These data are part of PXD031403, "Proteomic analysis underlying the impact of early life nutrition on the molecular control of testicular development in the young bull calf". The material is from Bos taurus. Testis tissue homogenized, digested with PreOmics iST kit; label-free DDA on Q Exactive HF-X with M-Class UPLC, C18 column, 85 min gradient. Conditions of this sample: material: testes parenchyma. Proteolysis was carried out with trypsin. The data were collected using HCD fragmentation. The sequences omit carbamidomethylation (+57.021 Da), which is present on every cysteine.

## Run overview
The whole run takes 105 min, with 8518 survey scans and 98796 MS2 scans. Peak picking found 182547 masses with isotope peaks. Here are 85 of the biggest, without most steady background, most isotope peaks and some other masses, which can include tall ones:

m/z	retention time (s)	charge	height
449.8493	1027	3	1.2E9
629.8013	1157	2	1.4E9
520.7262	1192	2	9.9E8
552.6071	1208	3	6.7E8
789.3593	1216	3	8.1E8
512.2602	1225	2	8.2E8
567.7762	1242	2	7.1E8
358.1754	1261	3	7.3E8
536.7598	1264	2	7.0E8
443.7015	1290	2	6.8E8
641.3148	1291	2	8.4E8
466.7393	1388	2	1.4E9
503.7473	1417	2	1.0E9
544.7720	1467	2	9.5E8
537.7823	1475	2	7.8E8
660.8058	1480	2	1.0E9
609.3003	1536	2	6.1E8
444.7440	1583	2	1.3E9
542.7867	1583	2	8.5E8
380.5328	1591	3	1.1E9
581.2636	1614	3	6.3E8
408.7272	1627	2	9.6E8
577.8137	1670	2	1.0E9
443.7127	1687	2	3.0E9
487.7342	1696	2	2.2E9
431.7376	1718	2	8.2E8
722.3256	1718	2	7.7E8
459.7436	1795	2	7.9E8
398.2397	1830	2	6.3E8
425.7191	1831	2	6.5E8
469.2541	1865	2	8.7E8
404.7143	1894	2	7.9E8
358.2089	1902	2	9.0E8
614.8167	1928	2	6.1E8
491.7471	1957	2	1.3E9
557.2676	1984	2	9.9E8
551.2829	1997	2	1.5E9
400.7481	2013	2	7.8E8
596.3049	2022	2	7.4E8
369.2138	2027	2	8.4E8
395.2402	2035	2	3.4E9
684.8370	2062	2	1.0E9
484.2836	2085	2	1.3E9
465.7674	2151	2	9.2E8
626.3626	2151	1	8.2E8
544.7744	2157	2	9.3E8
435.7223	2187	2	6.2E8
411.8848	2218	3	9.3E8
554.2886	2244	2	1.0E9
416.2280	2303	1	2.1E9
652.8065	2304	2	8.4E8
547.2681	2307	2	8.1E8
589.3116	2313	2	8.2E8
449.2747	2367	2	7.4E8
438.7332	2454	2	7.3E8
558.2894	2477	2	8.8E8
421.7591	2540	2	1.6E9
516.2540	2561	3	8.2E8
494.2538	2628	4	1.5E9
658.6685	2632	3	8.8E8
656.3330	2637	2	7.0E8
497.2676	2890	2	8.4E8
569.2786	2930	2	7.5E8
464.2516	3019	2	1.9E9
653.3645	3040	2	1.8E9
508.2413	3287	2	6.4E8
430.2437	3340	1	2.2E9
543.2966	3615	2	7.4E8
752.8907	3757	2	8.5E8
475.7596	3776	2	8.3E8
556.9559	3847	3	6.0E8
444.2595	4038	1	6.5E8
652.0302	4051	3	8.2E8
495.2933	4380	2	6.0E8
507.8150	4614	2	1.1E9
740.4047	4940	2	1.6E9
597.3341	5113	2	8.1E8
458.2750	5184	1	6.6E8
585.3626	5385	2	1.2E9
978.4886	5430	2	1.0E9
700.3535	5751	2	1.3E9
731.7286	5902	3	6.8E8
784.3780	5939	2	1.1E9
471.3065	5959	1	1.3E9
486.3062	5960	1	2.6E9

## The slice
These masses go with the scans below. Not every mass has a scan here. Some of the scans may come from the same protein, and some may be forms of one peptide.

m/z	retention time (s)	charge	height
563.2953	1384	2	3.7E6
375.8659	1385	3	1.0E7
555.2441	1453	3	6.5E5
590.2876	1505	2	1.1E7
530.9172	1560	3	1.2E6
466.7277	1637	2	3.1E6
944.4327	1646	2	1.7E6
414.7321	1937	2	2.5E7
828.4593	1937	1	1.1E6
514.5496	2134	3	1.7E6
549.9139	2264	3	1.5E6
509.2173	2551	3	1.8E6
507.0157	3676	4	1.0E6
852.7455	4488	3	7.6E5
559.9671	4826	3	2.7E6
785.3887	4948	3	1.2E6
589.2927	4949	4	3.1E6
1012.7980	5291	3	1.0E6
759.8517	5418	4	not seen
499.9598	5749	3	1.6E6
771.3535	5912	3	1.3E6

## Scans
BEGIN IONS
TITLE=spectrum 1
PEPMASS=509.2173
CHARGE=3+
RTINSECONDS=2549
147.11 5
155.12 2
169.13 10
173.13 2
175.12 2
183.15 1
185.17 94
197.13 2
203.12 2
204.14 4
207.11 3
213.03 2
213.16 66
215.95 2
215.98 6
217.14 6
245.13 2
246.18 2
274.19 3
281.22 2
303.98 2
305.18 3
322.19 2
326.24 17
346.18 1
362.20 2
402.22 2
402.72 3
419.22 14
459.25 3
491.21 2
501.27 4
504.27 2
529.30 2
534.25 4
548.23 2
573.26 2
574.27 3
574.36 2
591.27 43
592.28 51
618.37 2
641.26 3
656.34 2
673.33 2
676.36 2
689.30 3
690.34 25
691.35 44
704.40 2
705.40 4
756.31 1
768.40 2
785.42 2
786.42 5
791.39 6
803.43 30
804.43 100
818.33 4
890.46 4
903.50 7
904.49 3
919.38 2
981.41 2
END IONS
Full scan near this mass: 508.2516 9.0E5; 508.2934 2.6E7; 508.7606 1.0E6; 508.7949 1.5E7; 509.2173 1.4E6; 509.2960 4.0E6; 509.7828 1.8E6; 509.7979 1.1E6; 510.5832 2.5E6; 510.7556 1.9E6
Peak identities: 175.12 = y1, 322.19 = y2, 459.25 = y3, 574.27 = y4, 689.30 = y5, 818.33 = y6, 981.41 = y7, 491.21 = y7 2+, 548.23 = y8 2+, 641.26 = y10 2+, 245.13 = b2, 217.14 = a2
Matches:
1. LMADNYEDDHFR (90%)
Protein: ELKS/RAB6-interacting/CAST family member 1 (ERC1, A0A3Q1NKD1)

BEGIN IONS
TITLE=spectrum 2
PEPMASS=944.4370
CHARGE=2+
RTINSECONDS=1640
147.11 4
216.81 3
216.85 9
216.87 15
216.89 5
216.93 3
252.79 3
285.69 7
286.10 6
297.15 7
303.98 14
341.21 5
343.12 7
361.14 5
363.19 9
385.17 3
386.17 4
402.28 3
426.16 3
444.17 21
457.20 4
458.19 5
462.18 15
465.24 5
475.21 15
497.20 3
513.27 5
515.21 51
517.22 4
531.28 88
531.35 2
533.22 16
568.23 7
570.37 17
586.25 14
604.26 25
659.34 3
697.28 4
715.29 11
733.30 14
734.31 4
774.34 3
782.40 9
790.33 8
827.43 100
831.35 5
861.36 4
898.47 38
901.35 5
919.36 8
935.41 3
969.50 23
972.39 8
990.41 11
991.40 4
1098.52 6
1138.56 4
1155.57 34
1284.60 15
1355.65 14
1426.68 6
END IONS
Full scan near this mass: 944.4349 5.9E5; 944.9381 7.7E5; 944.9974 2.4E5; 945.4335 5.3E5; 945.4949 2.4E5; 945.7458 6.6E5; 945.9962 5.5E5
Peak identities: 147.11 = y1, 363.19 = y3, 531.28 = y5, 659.34 = y6, 827.43 = y8, 898.47 = y9, 969.50 = y10, 1155.57 = y12, 1284.60 = y13, 1355.65 = y14, 1426.68 = y15, 361.14 = b4, 462.18 = b5, 533.22 = b6, 604.26 = b7, 733.30 = b8, 790.33 = b9, 919.36 = b10, 990.41 = b11, 513.27 = y5-H2O, 286.10 = b3-H2O, 343.12 = b4-H2O, 444.17 = b5-H2O, 515.21 = b6-H2O, 586.25 = b7-H2O, 715.29 = b8-H2O, 901.35 = b10-H2O, 972.39 = b11-H2O, 297.15 = int. PAQ, 385.17 = int. PASE, 465.24 = int. PAQPA
Matches:
1. [Acetyl]-SSSGTAAEGEAAPAQPASEK (99%)
Protein: Protein DEK (DEK, A0AAA9TCH1)

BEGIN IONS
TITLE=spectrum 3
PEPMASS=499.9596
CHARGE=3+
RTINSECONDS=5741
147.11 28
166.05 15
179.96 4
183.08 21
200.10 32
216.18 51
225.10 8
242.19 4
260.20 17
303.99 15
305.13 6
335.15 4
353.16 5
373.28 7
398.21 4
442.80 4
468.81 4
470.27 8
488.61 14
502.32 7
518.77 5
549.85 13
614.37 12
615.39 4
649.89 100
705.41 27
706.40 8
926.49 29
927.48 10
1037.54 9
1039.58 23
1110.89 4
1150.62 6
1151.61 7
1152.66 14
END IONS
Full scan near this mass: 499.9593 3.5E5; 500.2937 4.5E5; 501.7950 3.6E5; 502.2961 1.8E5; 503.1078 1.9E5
Peak identities: 147.11 = y1, 260.20 = y2, 373.28 = y3, 502.32 = y4, 442.80 = y7 2+, 549.85 = y9 2+, 614.37 = y10 2+, 649.89 = y11 2+, 200.10 = b2, 242.19 = y2-H2O, 705.41 = y12-NH3 2+, 183.08 = b2-NH3
Matches:
1. AQAEVDRLLEILK (99%)
Protein: ELKS/RAB6-interacting/CAST family member 1 (ERC1, A0A3Q1NKD1)

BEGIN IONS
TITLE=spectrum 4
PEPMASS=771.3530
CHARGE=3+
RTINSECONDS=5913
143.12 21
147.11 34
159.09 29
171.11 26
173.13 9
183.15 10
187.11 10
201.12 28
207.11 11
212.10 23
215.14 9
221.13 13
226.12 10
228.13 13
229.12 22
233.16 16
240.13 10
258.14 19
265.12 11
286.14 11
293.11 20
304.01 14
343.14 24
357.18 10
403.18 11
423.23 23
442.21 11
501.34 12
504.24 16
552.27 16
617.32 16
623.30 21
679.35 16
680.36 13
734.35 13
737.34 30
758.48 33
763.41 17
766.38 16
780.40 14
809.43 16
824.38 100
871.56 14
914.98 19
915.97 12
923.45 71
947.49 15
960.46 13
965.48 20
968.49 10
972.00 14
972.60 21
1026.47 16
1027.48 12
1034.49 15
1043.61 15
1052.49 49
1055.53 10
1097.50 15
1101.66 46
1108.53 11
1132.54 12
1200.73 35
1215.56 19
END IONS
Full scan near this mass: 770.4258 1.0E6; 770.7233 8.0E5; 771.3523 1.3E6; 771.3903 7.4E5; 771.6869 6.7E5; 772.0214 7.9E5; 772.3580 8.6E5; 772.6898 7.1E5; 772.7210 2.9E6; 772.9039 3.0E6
Peak identities: 147.11 = y1, 423.23 = y3, 552.27 = y4, 623.30 = y5, 737.34 = y6, 824.38 = y7, 923.45 = y8, 1052.49 = y9, 1215.56 = y10, 171.11 = b2, 617.32 = b6, 780.40 = b7, 1026.47 = b9, 1097.50 = b10, 258.14 = y2-H2O, 1034.49 = y9-H2O, 143.12 = a2, 187.11 = int. VS, 201.12 = int. ID-CO, 229.12 = int. ID, 265.12 = int. YE-CO, 293.11 = int. YE
Matches:
1. VAIDAFYMDAYEVSNAEFEK (99%)
Protein: Formylglycine-generating enzyme (SUMF1, Q0P5L5)

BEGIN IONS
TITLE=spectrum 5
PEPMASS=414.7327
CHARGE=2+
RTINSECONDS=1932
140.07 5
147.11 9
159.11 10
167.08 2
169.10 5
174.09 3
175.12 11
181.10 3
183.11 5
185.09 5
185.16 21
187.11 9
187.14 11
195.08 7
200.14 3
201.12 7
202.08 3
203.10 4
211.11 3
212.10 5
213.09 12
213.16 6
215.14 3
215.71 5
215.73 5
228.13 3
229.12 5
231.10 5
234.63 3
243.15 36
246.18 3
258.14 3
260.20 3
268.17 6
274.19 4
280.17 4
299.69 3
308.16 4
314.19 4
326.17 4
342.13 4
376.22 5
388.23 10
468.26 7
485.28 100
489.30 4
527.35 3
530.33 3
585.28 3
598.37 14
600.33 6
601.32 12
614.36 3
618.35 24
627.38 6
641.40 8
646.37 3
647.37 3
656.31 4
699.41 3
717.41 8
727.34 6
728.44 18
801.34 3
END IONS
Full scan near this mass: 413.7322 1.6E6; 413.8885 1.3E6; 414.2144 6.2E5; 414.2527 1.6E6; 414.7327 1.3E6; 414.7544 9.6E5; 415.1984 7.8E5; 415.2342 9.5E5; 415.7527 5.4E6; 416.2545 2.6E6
Peak identities: 175.12 = y1, 274.19 = y2, 388.23 = y3, 485.28 = y4, 243.15 = y4 2+, 598.37 = y5, 299.69 = y5 2+, 699.41 = y6, 231.10 = b2, 468.26 = y4-NH3, 234.63 = y4-NH3 2+, 213.09 = b2-H2O, 326.17 = b3-H2O, 203.10 = a2, 187.14 = int. TL-CO, 212.10 = int. PN, 215.14 = int. TL
Matches:
1. ETLPNVR (99%)
Protein: Protein Dr1 (DR1, Q2KJ19)

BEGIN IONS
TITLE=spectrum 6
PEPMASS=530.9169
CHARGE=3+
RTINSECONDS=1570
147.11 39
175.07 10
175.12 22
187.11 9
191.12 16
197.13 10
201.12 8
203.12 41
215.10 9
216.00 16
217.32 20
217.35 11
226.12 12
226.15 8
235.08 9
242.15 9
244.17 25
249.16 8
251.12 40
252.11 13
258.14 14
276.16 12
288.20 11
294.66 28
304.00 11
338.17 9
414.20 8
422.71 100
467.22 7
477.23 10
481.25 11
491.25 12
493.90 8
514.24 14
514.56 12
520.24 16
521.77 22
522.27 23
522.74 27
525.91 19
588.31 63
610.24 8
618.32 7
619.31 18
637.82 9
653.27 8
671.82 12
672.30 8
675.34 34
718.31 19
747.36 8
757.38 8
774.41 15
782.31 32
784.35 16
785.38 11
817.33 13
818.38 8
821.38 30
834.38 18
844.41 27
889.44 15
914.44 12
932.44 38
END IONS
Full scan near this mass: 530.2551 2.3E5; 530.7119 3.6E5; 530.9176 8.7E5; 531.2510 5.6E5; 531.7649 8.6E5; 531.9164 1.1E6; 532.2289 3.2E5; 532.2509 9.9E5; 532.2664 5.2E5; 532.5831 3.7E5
Peak identities: 175.12 = y1, 491.25 = y4, 588.31 = y5, 294.66 = y5 2+, 675.34 = y6, 338.17 = y6 2+, 774.41 = y7, 889.44 = y8, 817.33 = b8, 757.38 = y7-NH3, 175.07 = a2
Matches:
1. DSSGQQVDVSPTSQR (90%)
Protein: Aconitate hydratase, mitochondrial (ACO2, P20004)

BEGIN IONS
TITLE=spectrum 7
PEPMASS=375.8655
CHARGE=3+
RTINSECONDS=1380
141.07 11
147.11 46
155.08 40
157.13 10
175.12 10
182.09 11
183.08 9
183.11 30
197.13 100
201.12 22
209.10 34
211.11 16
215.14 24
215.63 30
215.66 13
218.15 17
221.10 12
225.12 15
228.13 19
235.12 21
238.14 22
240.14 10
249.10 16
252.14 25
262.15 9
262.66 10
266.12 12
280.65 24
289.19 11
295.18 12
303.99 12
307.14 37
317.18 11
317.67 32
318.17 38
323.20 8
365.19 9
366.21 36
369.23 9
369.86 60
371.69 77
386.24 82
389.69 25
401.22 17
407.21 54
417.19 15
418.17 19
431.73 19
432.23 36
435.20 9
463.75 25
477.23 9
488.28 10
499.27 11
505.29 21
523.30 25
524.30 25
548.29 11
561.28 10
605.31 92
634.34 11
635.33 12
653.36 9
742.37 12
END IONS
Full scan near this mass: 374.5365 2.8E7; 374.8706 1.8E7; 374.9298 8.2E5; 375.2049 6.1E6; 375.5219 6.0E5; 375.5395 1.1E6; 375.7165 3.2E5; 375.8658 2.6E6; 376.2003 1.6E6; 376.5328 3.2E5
Peak identities: 147.11 = y1, 307.14 = y2, 435.20 = y3, 548.29 = y4, 605.31 = y5, 742.37 = y6, 371.69 = y6 2+, 407.21 = y7 2+, 463.75 = y8 2+, 499.27 = y9 2+, 418.17 = y3-NH3, 182.09 = b2-H2O, 183.08 = b2-NH3, 295.18 = b3-H2O, 366.21 = b4-H2O, 252.14 = b5-H2O 2+, 561.28 = b6-NH3, 280.65 = b6-H2O 2+, 401.22 = b8-H2O 2+, 369.86 = p-H2O 3+, 266.12 = int. AHG
Matches:
1. QALAHGLQCK (99%)
Protein: Aconitate hydratase, mitochondrial (ACO2, P20004)

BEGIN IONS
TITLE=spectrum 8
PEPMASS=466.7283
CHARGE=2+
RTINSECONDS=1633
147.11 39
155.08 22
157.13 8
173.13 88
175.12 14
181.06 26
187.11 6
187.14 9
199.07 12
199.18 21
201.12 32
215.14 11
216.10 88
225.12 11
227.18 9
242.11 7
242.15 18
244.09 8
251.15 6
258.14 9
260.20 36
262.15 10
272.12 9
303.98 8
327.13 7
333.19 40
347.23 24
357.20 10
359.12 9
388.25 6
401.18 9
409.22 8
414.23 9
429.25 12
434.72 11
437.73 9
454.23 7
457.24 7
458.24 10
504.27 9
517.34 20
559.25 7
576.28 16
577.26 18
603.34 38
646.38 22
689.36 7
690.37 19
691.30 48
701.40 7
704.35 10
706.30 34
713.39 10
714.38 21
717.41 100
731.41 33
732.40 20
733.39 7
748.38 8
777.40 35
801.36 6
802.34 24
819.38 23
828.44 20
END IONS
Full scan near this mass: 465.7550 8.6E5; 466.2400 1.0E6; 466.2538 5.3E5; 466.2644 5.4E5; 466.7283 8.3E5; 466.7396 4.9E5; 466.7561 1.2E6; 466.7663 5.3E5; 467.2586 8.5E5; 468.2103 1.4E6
Peak identities: 147.11 = y1, 333.19 = y2, 576.28 = y4, 691.30 = y5, 242.15 = b2, 559.25 = y4-NH3, 801.36 = y6-H2O, 802.34 = y6-NH3, 401.18 = y6-H2O 2+, 225.12 = b2-NH3
Matches:
1. LQDQDWK (99%)
Protein: Aspartoacylase (ASPA, P46446)

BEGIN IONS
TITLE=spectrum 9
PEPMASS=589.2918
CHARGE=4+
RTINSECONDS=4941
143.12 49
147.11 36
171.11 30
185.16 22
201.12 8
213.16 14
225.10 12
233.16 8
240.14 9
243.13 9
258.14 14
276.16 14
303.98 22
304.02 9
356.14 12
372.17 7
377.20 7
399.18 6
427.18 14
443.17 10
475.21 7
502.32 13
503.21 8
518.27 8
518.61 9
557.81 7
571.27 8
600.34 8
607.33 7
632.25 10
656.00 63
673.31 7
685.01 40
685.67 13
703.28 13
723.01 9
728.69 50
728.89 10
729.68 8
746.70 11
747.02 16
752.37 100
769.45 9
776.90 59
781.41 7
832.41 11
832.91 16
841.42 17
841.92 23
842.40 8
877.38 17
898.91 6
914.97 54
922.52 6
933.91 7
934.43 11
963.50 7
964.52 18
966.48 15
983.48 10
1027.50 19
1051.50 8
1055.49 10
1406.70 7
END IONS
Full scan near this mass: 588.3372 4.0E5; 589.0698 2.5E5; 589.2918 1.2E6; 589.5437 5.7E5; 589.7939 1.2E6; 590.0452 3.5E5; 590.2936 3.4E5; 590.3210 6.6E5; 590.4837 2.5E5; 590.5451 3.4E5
Peak identities: 147.11 = y1, 276.16 = y2, 502.32 = y4, 776.90 = y12 2+, 518.27 = y12 3+, 841.42 = y13 2+, 914.97 = y14 2+, 983.48 = y15 2+, 656.00 = y15 3+, 685.01 = y16 3+, 728.69 = y17 3+, 752.37 = y18 3+, 171.11 = b2, 673.31 = b6, 258.14 = y2-H2O, 832.91 = y13-NH3 2+, 143.12 = a2, 225.10 = int. SH, 243.13 = int. LE, 356.14 = int. MSH, 372.17 = int. SHF, 427.18 = int. AMSH, 503.21 = int. MSHF, 841.92 = y13 2+ iso1
Matches:
1. VAMSHFEPNEYIRYDLLEK (99%)
Protein: Aconitate hydratase, mitochondrial (ACO2, P20004)

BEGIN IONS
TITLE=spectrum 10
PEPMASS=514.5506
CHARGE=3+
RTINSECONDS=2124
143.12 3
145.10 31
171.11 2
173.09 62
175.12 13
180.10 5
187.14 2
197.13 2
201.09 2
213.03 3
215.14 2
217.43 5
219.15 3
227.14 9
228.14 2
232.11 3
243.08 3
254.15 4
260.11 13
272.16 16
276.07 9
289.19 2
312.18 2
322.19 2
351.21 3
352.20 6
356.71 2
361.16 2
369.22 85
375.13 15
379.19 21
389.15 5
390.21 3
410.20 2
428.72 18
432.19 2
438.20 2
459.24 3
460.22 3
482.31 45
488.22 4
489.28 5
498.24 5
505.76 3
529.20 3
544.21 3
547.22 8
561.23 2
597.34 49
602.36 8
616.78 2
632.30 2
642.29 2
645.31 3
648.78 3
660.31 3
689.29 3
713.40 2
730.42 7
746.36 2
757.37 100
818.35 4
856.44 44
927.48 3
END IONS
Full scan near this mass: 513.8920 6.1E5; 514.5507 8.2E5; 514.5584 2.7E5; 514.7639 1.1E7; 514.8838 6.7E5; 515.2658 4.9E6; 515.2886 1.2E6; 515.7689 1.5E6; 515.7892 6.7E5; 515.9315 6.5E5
Relative to scan 1, the neutral mass is about 16.00 Da heavier. The peaks in common include that scan's y1, y2, y3, y5 and y6.
Peak identities: 175.12 = y1, 322.19 = y2, 459.24 = y3, 689.29 = y5, 818.35 = y6, 561.23 = b5, 197.13 = b2-CH4SO
Matches:
1. LM[Oxidation]ADNYEDDHFR (90%)
Protein: ELKS/RAB6-interacting/CAST family member 1 (ERC1, A0A3Q1NKD1)
Probable second peptide in the scan: TAVCDIPPR (2+), giving 173.09 = b2, 272.16 = b3, 369.22 = y3, 432.19 = b4, 482.31 = y4, 547.22 = b5, 597.34 = y5, 757.37 = y6, 856.44 = y7

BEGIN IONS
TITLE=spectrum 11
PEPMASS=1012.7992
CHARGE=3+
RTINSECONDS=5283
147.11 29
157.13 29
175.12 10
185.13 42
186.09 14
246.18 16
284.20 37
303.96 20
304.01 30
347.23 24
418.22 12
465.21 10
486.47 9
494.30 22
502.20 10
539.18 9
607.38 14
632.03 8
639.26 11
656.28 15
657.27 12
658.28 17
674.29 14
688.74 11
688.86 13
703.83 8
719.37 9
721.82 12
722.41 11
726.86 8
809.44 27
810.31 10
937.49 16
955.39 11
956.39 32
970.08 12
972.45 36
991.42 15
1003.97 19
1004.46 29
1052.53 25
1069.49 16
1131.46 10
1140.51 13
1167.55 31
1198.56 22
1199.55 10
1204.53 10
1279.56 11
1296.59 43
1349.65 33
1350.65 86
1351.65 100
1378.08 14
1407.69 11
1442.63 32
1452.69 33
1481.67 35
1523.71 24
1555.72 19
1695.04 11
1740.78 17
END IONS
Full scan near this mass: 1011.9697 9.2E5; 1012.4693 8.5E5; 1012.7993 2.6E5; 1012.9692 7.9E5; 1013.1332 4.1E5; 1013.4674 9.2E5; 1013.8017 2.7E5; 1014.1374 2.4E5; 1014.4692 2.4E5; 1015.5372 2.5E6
Peak identities: 147.11 = y1, 347.23 = y3, 494.30 = y4, 607.38 = y5, 722.41 = y6, 809.44 = y7, 937.49 = y8, 1052.53 = y9, 1167.55 = y10, 1296.59 = y11, 1481.67 = y13, 185.13 = b2, 284.20 = b3, 972.45 = b8, 1198.56 = b10, 1442.63 = b12, 721.82 = b12 2+, 1555.72 = b13, 1740.78 = b15, 1279.56 = y11-NH3, 703.83 = y12-H2O 2+, 157.13 = a2, 186.09 = int. GQ
Matches:
1. ALVLDCHYPEDEIGQEDDQSDIFSIK (99%)
Protein: Complement component 1 Q subcomponent-binding protein, mitochondrial (C1QBP, Q3T0B6)

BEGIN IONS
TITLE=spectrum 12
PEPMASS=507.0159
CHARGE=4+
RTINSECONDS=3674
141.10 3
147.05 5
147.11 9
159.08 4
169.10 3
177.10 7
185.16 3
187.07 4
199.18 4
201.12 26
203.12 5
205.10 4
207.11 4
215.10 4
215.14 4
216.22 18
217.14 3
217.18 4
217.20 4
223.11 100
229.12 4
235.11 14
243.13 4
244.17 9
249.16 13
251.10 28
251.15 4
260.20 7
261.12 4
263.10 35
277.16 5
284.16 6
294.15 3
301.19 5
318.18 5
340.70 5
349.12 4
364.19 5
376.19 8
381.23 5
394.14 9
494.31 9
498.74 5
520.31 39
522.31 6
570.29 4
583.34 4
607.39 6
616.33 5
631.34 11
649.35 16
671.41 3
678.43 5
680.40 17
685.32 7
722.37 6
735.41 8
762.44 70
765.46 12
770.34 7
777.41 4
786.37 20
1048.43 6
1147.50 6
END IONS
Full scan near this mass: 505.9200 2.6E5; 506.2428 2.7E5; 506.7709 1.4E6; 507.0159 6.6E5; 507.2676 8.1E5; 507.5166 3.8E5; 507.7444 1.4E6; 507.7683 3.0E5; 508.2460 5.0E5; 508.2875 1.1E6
Peak identities: 147.11 = y1, 244.17 = y2, 381.23 = y3, 494.31 = y4, 607.39 = y5, 678.43 = y6, 765.46 = y7, 215.10 = b2, 1147.50 = b10
Matches:
1. VDYPRNESGEISAIIHPK (90%)
Protein: Aspartoacylase (ASPA, P46446)
Probable second peptide in the scan: SYLEPYLK (2+), giving 251.10 = b2, 260.20 = y2, 364.19 = b3, 520.31 = y4, 649.35 = y5, 762.44 = y6

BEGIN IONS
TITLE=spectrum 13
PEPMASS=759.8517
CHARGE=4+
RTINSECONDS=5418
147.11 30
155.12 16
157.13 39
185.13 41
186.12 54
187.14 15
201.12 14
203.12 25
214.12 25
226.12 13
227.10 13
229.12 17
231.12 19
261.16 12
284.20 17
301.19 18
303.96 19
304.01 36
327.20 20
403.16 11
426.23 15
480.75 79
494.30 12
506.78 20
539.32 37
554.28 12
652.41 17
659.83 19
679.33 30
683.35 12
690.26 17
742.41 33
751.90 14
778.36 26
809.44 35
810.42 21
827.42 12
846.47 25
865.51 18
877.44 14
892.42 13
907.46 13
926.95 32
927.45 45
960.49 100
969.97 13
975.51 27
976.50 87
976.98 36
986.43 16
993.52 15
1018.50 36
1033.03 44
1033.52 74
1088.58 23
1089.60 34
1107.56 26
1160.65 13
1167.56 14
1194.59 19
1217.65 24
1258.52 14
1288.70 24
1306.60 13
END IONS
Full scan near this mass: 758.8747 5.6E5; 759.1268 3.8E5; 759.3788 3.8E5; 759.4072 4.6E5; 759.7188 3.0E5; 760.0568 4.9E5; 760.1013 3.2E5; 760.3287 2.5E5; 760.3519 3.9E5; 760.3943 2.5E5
Same neutral mass as scan 11, in a different charge state, but 2 min later. Recurring here: that scan's b2, b3, y1, y4, y7 and y10.
Peak identities: 147.11 = y1, 494.30 = y4, 809.44 = y7, 1167.56 = y10, 185.13 = b2, 284.20 = b3, 778.36 = b13 2+, 157.13 = a2
Matches:
1. ALVLDCHYPEDEIGQEDDQSDIFSIK (90%)
Protein: Complement component 1 Q subcomponent-binding protein, mitochondrial (C1QBP, Q3T0B6)

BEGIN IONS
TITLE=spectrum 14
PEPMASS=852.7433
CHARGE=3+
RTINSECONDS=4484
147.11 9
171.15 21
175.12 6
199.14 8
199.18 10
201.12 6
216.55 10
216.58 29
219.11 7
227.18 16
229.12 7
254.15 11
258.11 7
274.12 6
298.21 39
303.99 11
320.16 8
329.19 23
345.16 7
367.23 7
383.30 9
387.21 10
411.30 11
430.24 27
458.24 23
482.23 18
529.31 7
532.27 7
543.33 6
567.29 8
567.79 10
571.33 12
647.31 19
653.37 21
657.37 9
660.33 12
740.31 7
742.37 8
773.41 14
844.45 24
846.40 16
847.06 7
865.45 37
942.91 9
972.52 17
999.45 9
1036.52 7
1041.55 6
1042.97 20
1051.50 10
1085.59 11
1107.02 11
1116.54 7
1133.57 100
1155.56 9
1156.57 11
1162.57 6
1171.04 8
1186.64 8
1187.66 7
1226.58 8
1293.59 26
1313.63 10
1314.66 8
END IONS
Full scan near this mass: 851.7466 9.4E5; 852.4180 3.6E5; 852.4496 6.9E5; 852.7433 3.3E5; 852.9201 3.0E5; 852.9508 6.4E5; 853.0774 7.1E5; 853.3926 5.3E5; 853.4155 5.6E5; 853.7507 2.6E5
Peak identities: 175.12 = y1, 532.27 = y4, 660.33 = y5, 773.41 = y6, 387.21 = y6 2+, 844.45 = y7, 972.52 = y8, 1085.59 = y9, 1186.64 = y10, 199.14 = b2, 1107.02 = y18-NH3 2+, 1171.04 = y19-NH3 2+, 567.29 = b5-H2O, 171.15 = a2, 847.06 = p-NH3 3+
Matches:
1. VVQEENQHMQM[Oxidation]TIQALQDELR (60%)
2. VVQEENQHM[Oxidation]QMTIQALQDELR (30%)
Protein: ELKS/RAB6-interacting/CAST family member 1 (ERC1, A0A3Q1NKD1)

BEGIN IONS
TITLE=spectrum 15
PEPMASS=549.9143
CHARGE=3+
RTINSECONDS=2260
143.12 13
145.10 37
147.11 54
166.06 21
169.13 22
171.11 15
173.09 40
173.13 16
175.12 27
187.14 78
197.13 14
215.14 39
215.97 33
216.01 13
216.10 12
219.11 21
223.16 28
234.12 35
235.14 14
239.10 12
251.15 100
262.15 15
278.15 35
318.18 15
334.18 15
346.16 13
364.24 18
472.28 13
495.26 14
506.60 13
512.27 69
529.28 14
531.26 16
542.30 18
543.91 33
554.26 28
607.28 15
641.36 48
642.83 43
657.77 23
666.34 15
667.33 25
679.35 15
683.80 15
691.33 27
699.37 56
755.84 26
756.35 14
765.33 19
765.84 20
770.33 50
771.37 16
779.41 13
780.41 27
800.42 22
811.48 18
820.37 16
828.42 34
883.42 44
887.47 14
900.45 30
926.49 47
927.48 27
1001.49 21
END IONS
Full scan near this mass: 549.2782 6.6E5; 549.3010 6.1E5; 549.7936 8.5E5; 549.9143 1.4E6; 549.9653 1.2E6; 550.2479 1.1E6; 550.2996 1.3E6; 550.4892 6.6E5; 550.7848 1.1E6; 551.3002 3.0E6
Peak identities: 175.12 = y1, 262.15 = y2, 554.26 = y4, 691.33 = y5, 346.16 = y5 2+, 820.37 = y6, 657.77 = y10 2+, 755.84 = y12 2+, 543.91 = p-H2O 3+
Matches:
1. HPVAEYMEHYESR (90%)
Protein: Collagen beta(1-O)galactosyltransferase 2 (COLGALT2, F1N0V8)

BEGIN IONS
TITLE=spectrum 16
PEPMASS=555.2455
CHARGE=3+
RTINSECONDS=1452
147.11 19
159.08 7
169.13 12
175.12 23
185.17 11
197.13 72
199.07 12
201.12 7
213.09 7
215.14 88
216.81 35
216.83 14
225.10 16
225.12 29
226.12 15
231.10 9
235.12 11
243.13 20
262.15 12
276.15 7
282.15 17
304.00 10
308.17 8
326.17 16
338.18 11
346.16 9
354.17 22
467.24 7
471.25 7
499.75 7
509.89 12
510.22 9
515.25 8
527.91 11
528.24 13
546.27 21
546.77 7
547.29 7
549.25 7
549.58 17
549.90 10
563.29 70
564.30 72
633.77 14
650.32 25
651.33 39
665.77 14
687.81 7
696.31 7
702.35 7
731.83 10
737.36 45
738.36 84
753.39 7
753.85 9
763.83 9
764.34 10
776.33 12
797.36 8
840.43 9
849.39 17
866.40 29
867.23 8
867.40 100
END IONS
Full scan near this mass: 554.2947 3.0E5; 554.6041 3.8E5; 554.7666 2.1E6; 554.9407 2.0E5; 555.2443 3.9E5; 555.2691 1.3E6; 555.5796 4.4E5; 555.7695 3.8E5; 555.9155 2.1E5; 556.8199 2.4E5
Relative to scan 15, this peptide measures about 15.99 Da heavier. Shared peaks include that scan's y1, y2 and y5 2+. Shifted by that mass, divided by the ion's charge: scan 15's y10 2+ to 665.77, y12 2+ to 763.83.
Peak identities: 175.12 = y1, 262.15 = y2, 346.16 = y5 2+, 665.77 = y10 2+, 763.83 = y12 2+, 235.12 = b2, 633.77 = y10-CH4SO 2+, 731.83 = y12-CH4SO 2+, 549.25 = p-H2O 3+, 764.34 = y12 2+ iso1
Matches:
1. HPVAEYM[Oxidation]EHYESR (90%)
Protein: Collagen beta(1-O)galactosyltransferase 2 (COLGALT2, F1N0V8)
Probable second peptide in the scan: EIESSPQYR (2+), giving 243.13 = b2, 338.18 = y2, 563.29 = y4, 650.32 = y5, 737.36 = y6, 866.40 = y7

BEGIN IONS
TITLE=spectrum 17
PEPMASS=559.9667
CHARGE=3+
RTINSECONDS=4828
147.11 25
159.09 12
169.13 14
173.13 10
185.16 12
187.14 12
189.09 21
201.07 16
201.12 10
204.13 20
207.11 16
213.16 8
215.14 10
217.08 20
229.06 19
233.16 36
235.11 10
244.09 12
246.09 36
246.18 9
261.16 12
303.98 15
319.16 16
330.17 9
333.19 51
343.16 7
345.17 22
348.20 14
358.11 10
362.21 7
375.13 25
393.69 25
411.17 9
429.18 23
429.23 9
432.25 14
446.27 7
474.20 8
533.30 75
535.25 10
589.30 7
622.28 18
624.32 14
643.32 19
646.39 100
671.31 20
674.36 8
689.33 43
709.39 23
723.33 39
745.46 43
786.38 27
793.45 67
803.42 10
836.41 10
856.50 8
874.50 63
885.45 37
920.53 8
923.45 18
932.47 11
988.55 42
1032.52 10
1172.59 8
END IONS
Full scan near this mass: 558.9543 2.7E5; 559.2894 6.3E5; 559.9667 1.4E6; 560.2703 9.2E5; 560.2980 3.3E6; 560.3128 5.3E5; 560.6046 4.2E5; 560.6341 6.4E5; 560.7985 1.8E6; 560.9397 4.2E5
Peak identities: 147.11 = y1, 204.13 = y2, 319.16 = y3, 432.25 = y4, 533.30 = y5, 793.45 = y7, 348.20 = b3, 689.33 = b6, 345.17 = b6 2+, 786.38 = b7, 393.69 = b7 2+, 885.45 = b8, 1032.52 = b9, 874.50 = y8-H2O, 671.31 = b6-H2O, 187.14 = int. LT-CO, 215.14 = int. LT, 233.16 = int. FL-CO, 261.16 = int. FL, 330.17 = int. TLD, 362.21 = int. FLT
Matches:
1. PLHPEDPVFLTLDGK (99%)
Protein: Aspartoacylase (ASPA, P46446)

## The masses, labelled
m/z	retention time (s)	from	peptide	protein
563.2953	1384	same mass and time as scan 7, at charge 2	QALAHGLQCK	ACO2
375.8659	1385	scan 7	QALAHGLQCK	ACO2
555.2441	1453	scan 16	HPVAEYM[Oxidation]EHYESR	COLGALT2
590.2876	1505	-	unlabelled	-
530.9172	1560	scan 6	DSSGQQVDVSPTSQR	ACO2
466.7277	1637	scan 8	LQDQDWK	ASPA
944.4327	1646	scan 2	[Acetyl]-SSSGTAAEGEAAPAQPASEK	DEK
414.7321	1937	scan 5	ETLPNVR	DR1
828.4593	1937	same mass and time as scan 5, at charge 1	ETLPNVR	DR1
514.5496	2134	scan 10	LM[Oxidation]ADNYEDDHFR	ERC1
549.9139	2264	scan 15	HPVAEYMEHYESR	COLGALT2
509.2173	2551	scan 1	LMADNYEDDHFR	ERC1
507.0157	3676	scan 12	VDYPRNESGEISAIIHPK	ASPA
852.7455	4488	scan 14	VVQEENQHMQM[Oxidation]TIQALQDELR (site uncertain)	ERC1
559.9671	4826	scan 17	PLHPEDPVFLTLDGK	ASPA
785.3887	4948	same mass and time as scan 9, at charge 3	VAMSHFEPNEYIRYDLLEK	ACO2
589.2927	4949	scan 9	VAMSHFEPNEYIRYDLLEK	ACO2
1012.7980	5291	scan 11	ALVLDCHYPEDEIGQEDDQSDIFSIK	C1QBP
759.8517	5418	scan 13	ALVLDCHYPEDEIGQEDDQSDIFSIK	C1QBP
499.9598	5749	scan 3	AQAEVDRLLEILK	ERC1
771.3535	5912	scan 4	VAIDAFYMDAYEVSNAEFEK	SUMF1

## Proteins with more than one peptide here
- Scans 1, 3, 10 and 14: 3 peptides of ELKS/RAB6-interacting/CAST family member 1 (ERC1, A0A3Q1NKD1). These scans cover residues 217-237, 754-766 and 986-997 of its 1120 residues.
- Scans 6, 7 and 9: 3 peptides of Aconitate hydratase, mitochondrial (ACO2, P20004). These scans cover residues 32-50, 402-411 and 550-564 of its 780 residues.
- Scans 8, 12 and 17: 3 peptides of Aspartoacylase (ASPA, P46446). These scans cover residues 229-268 of its 313 residues.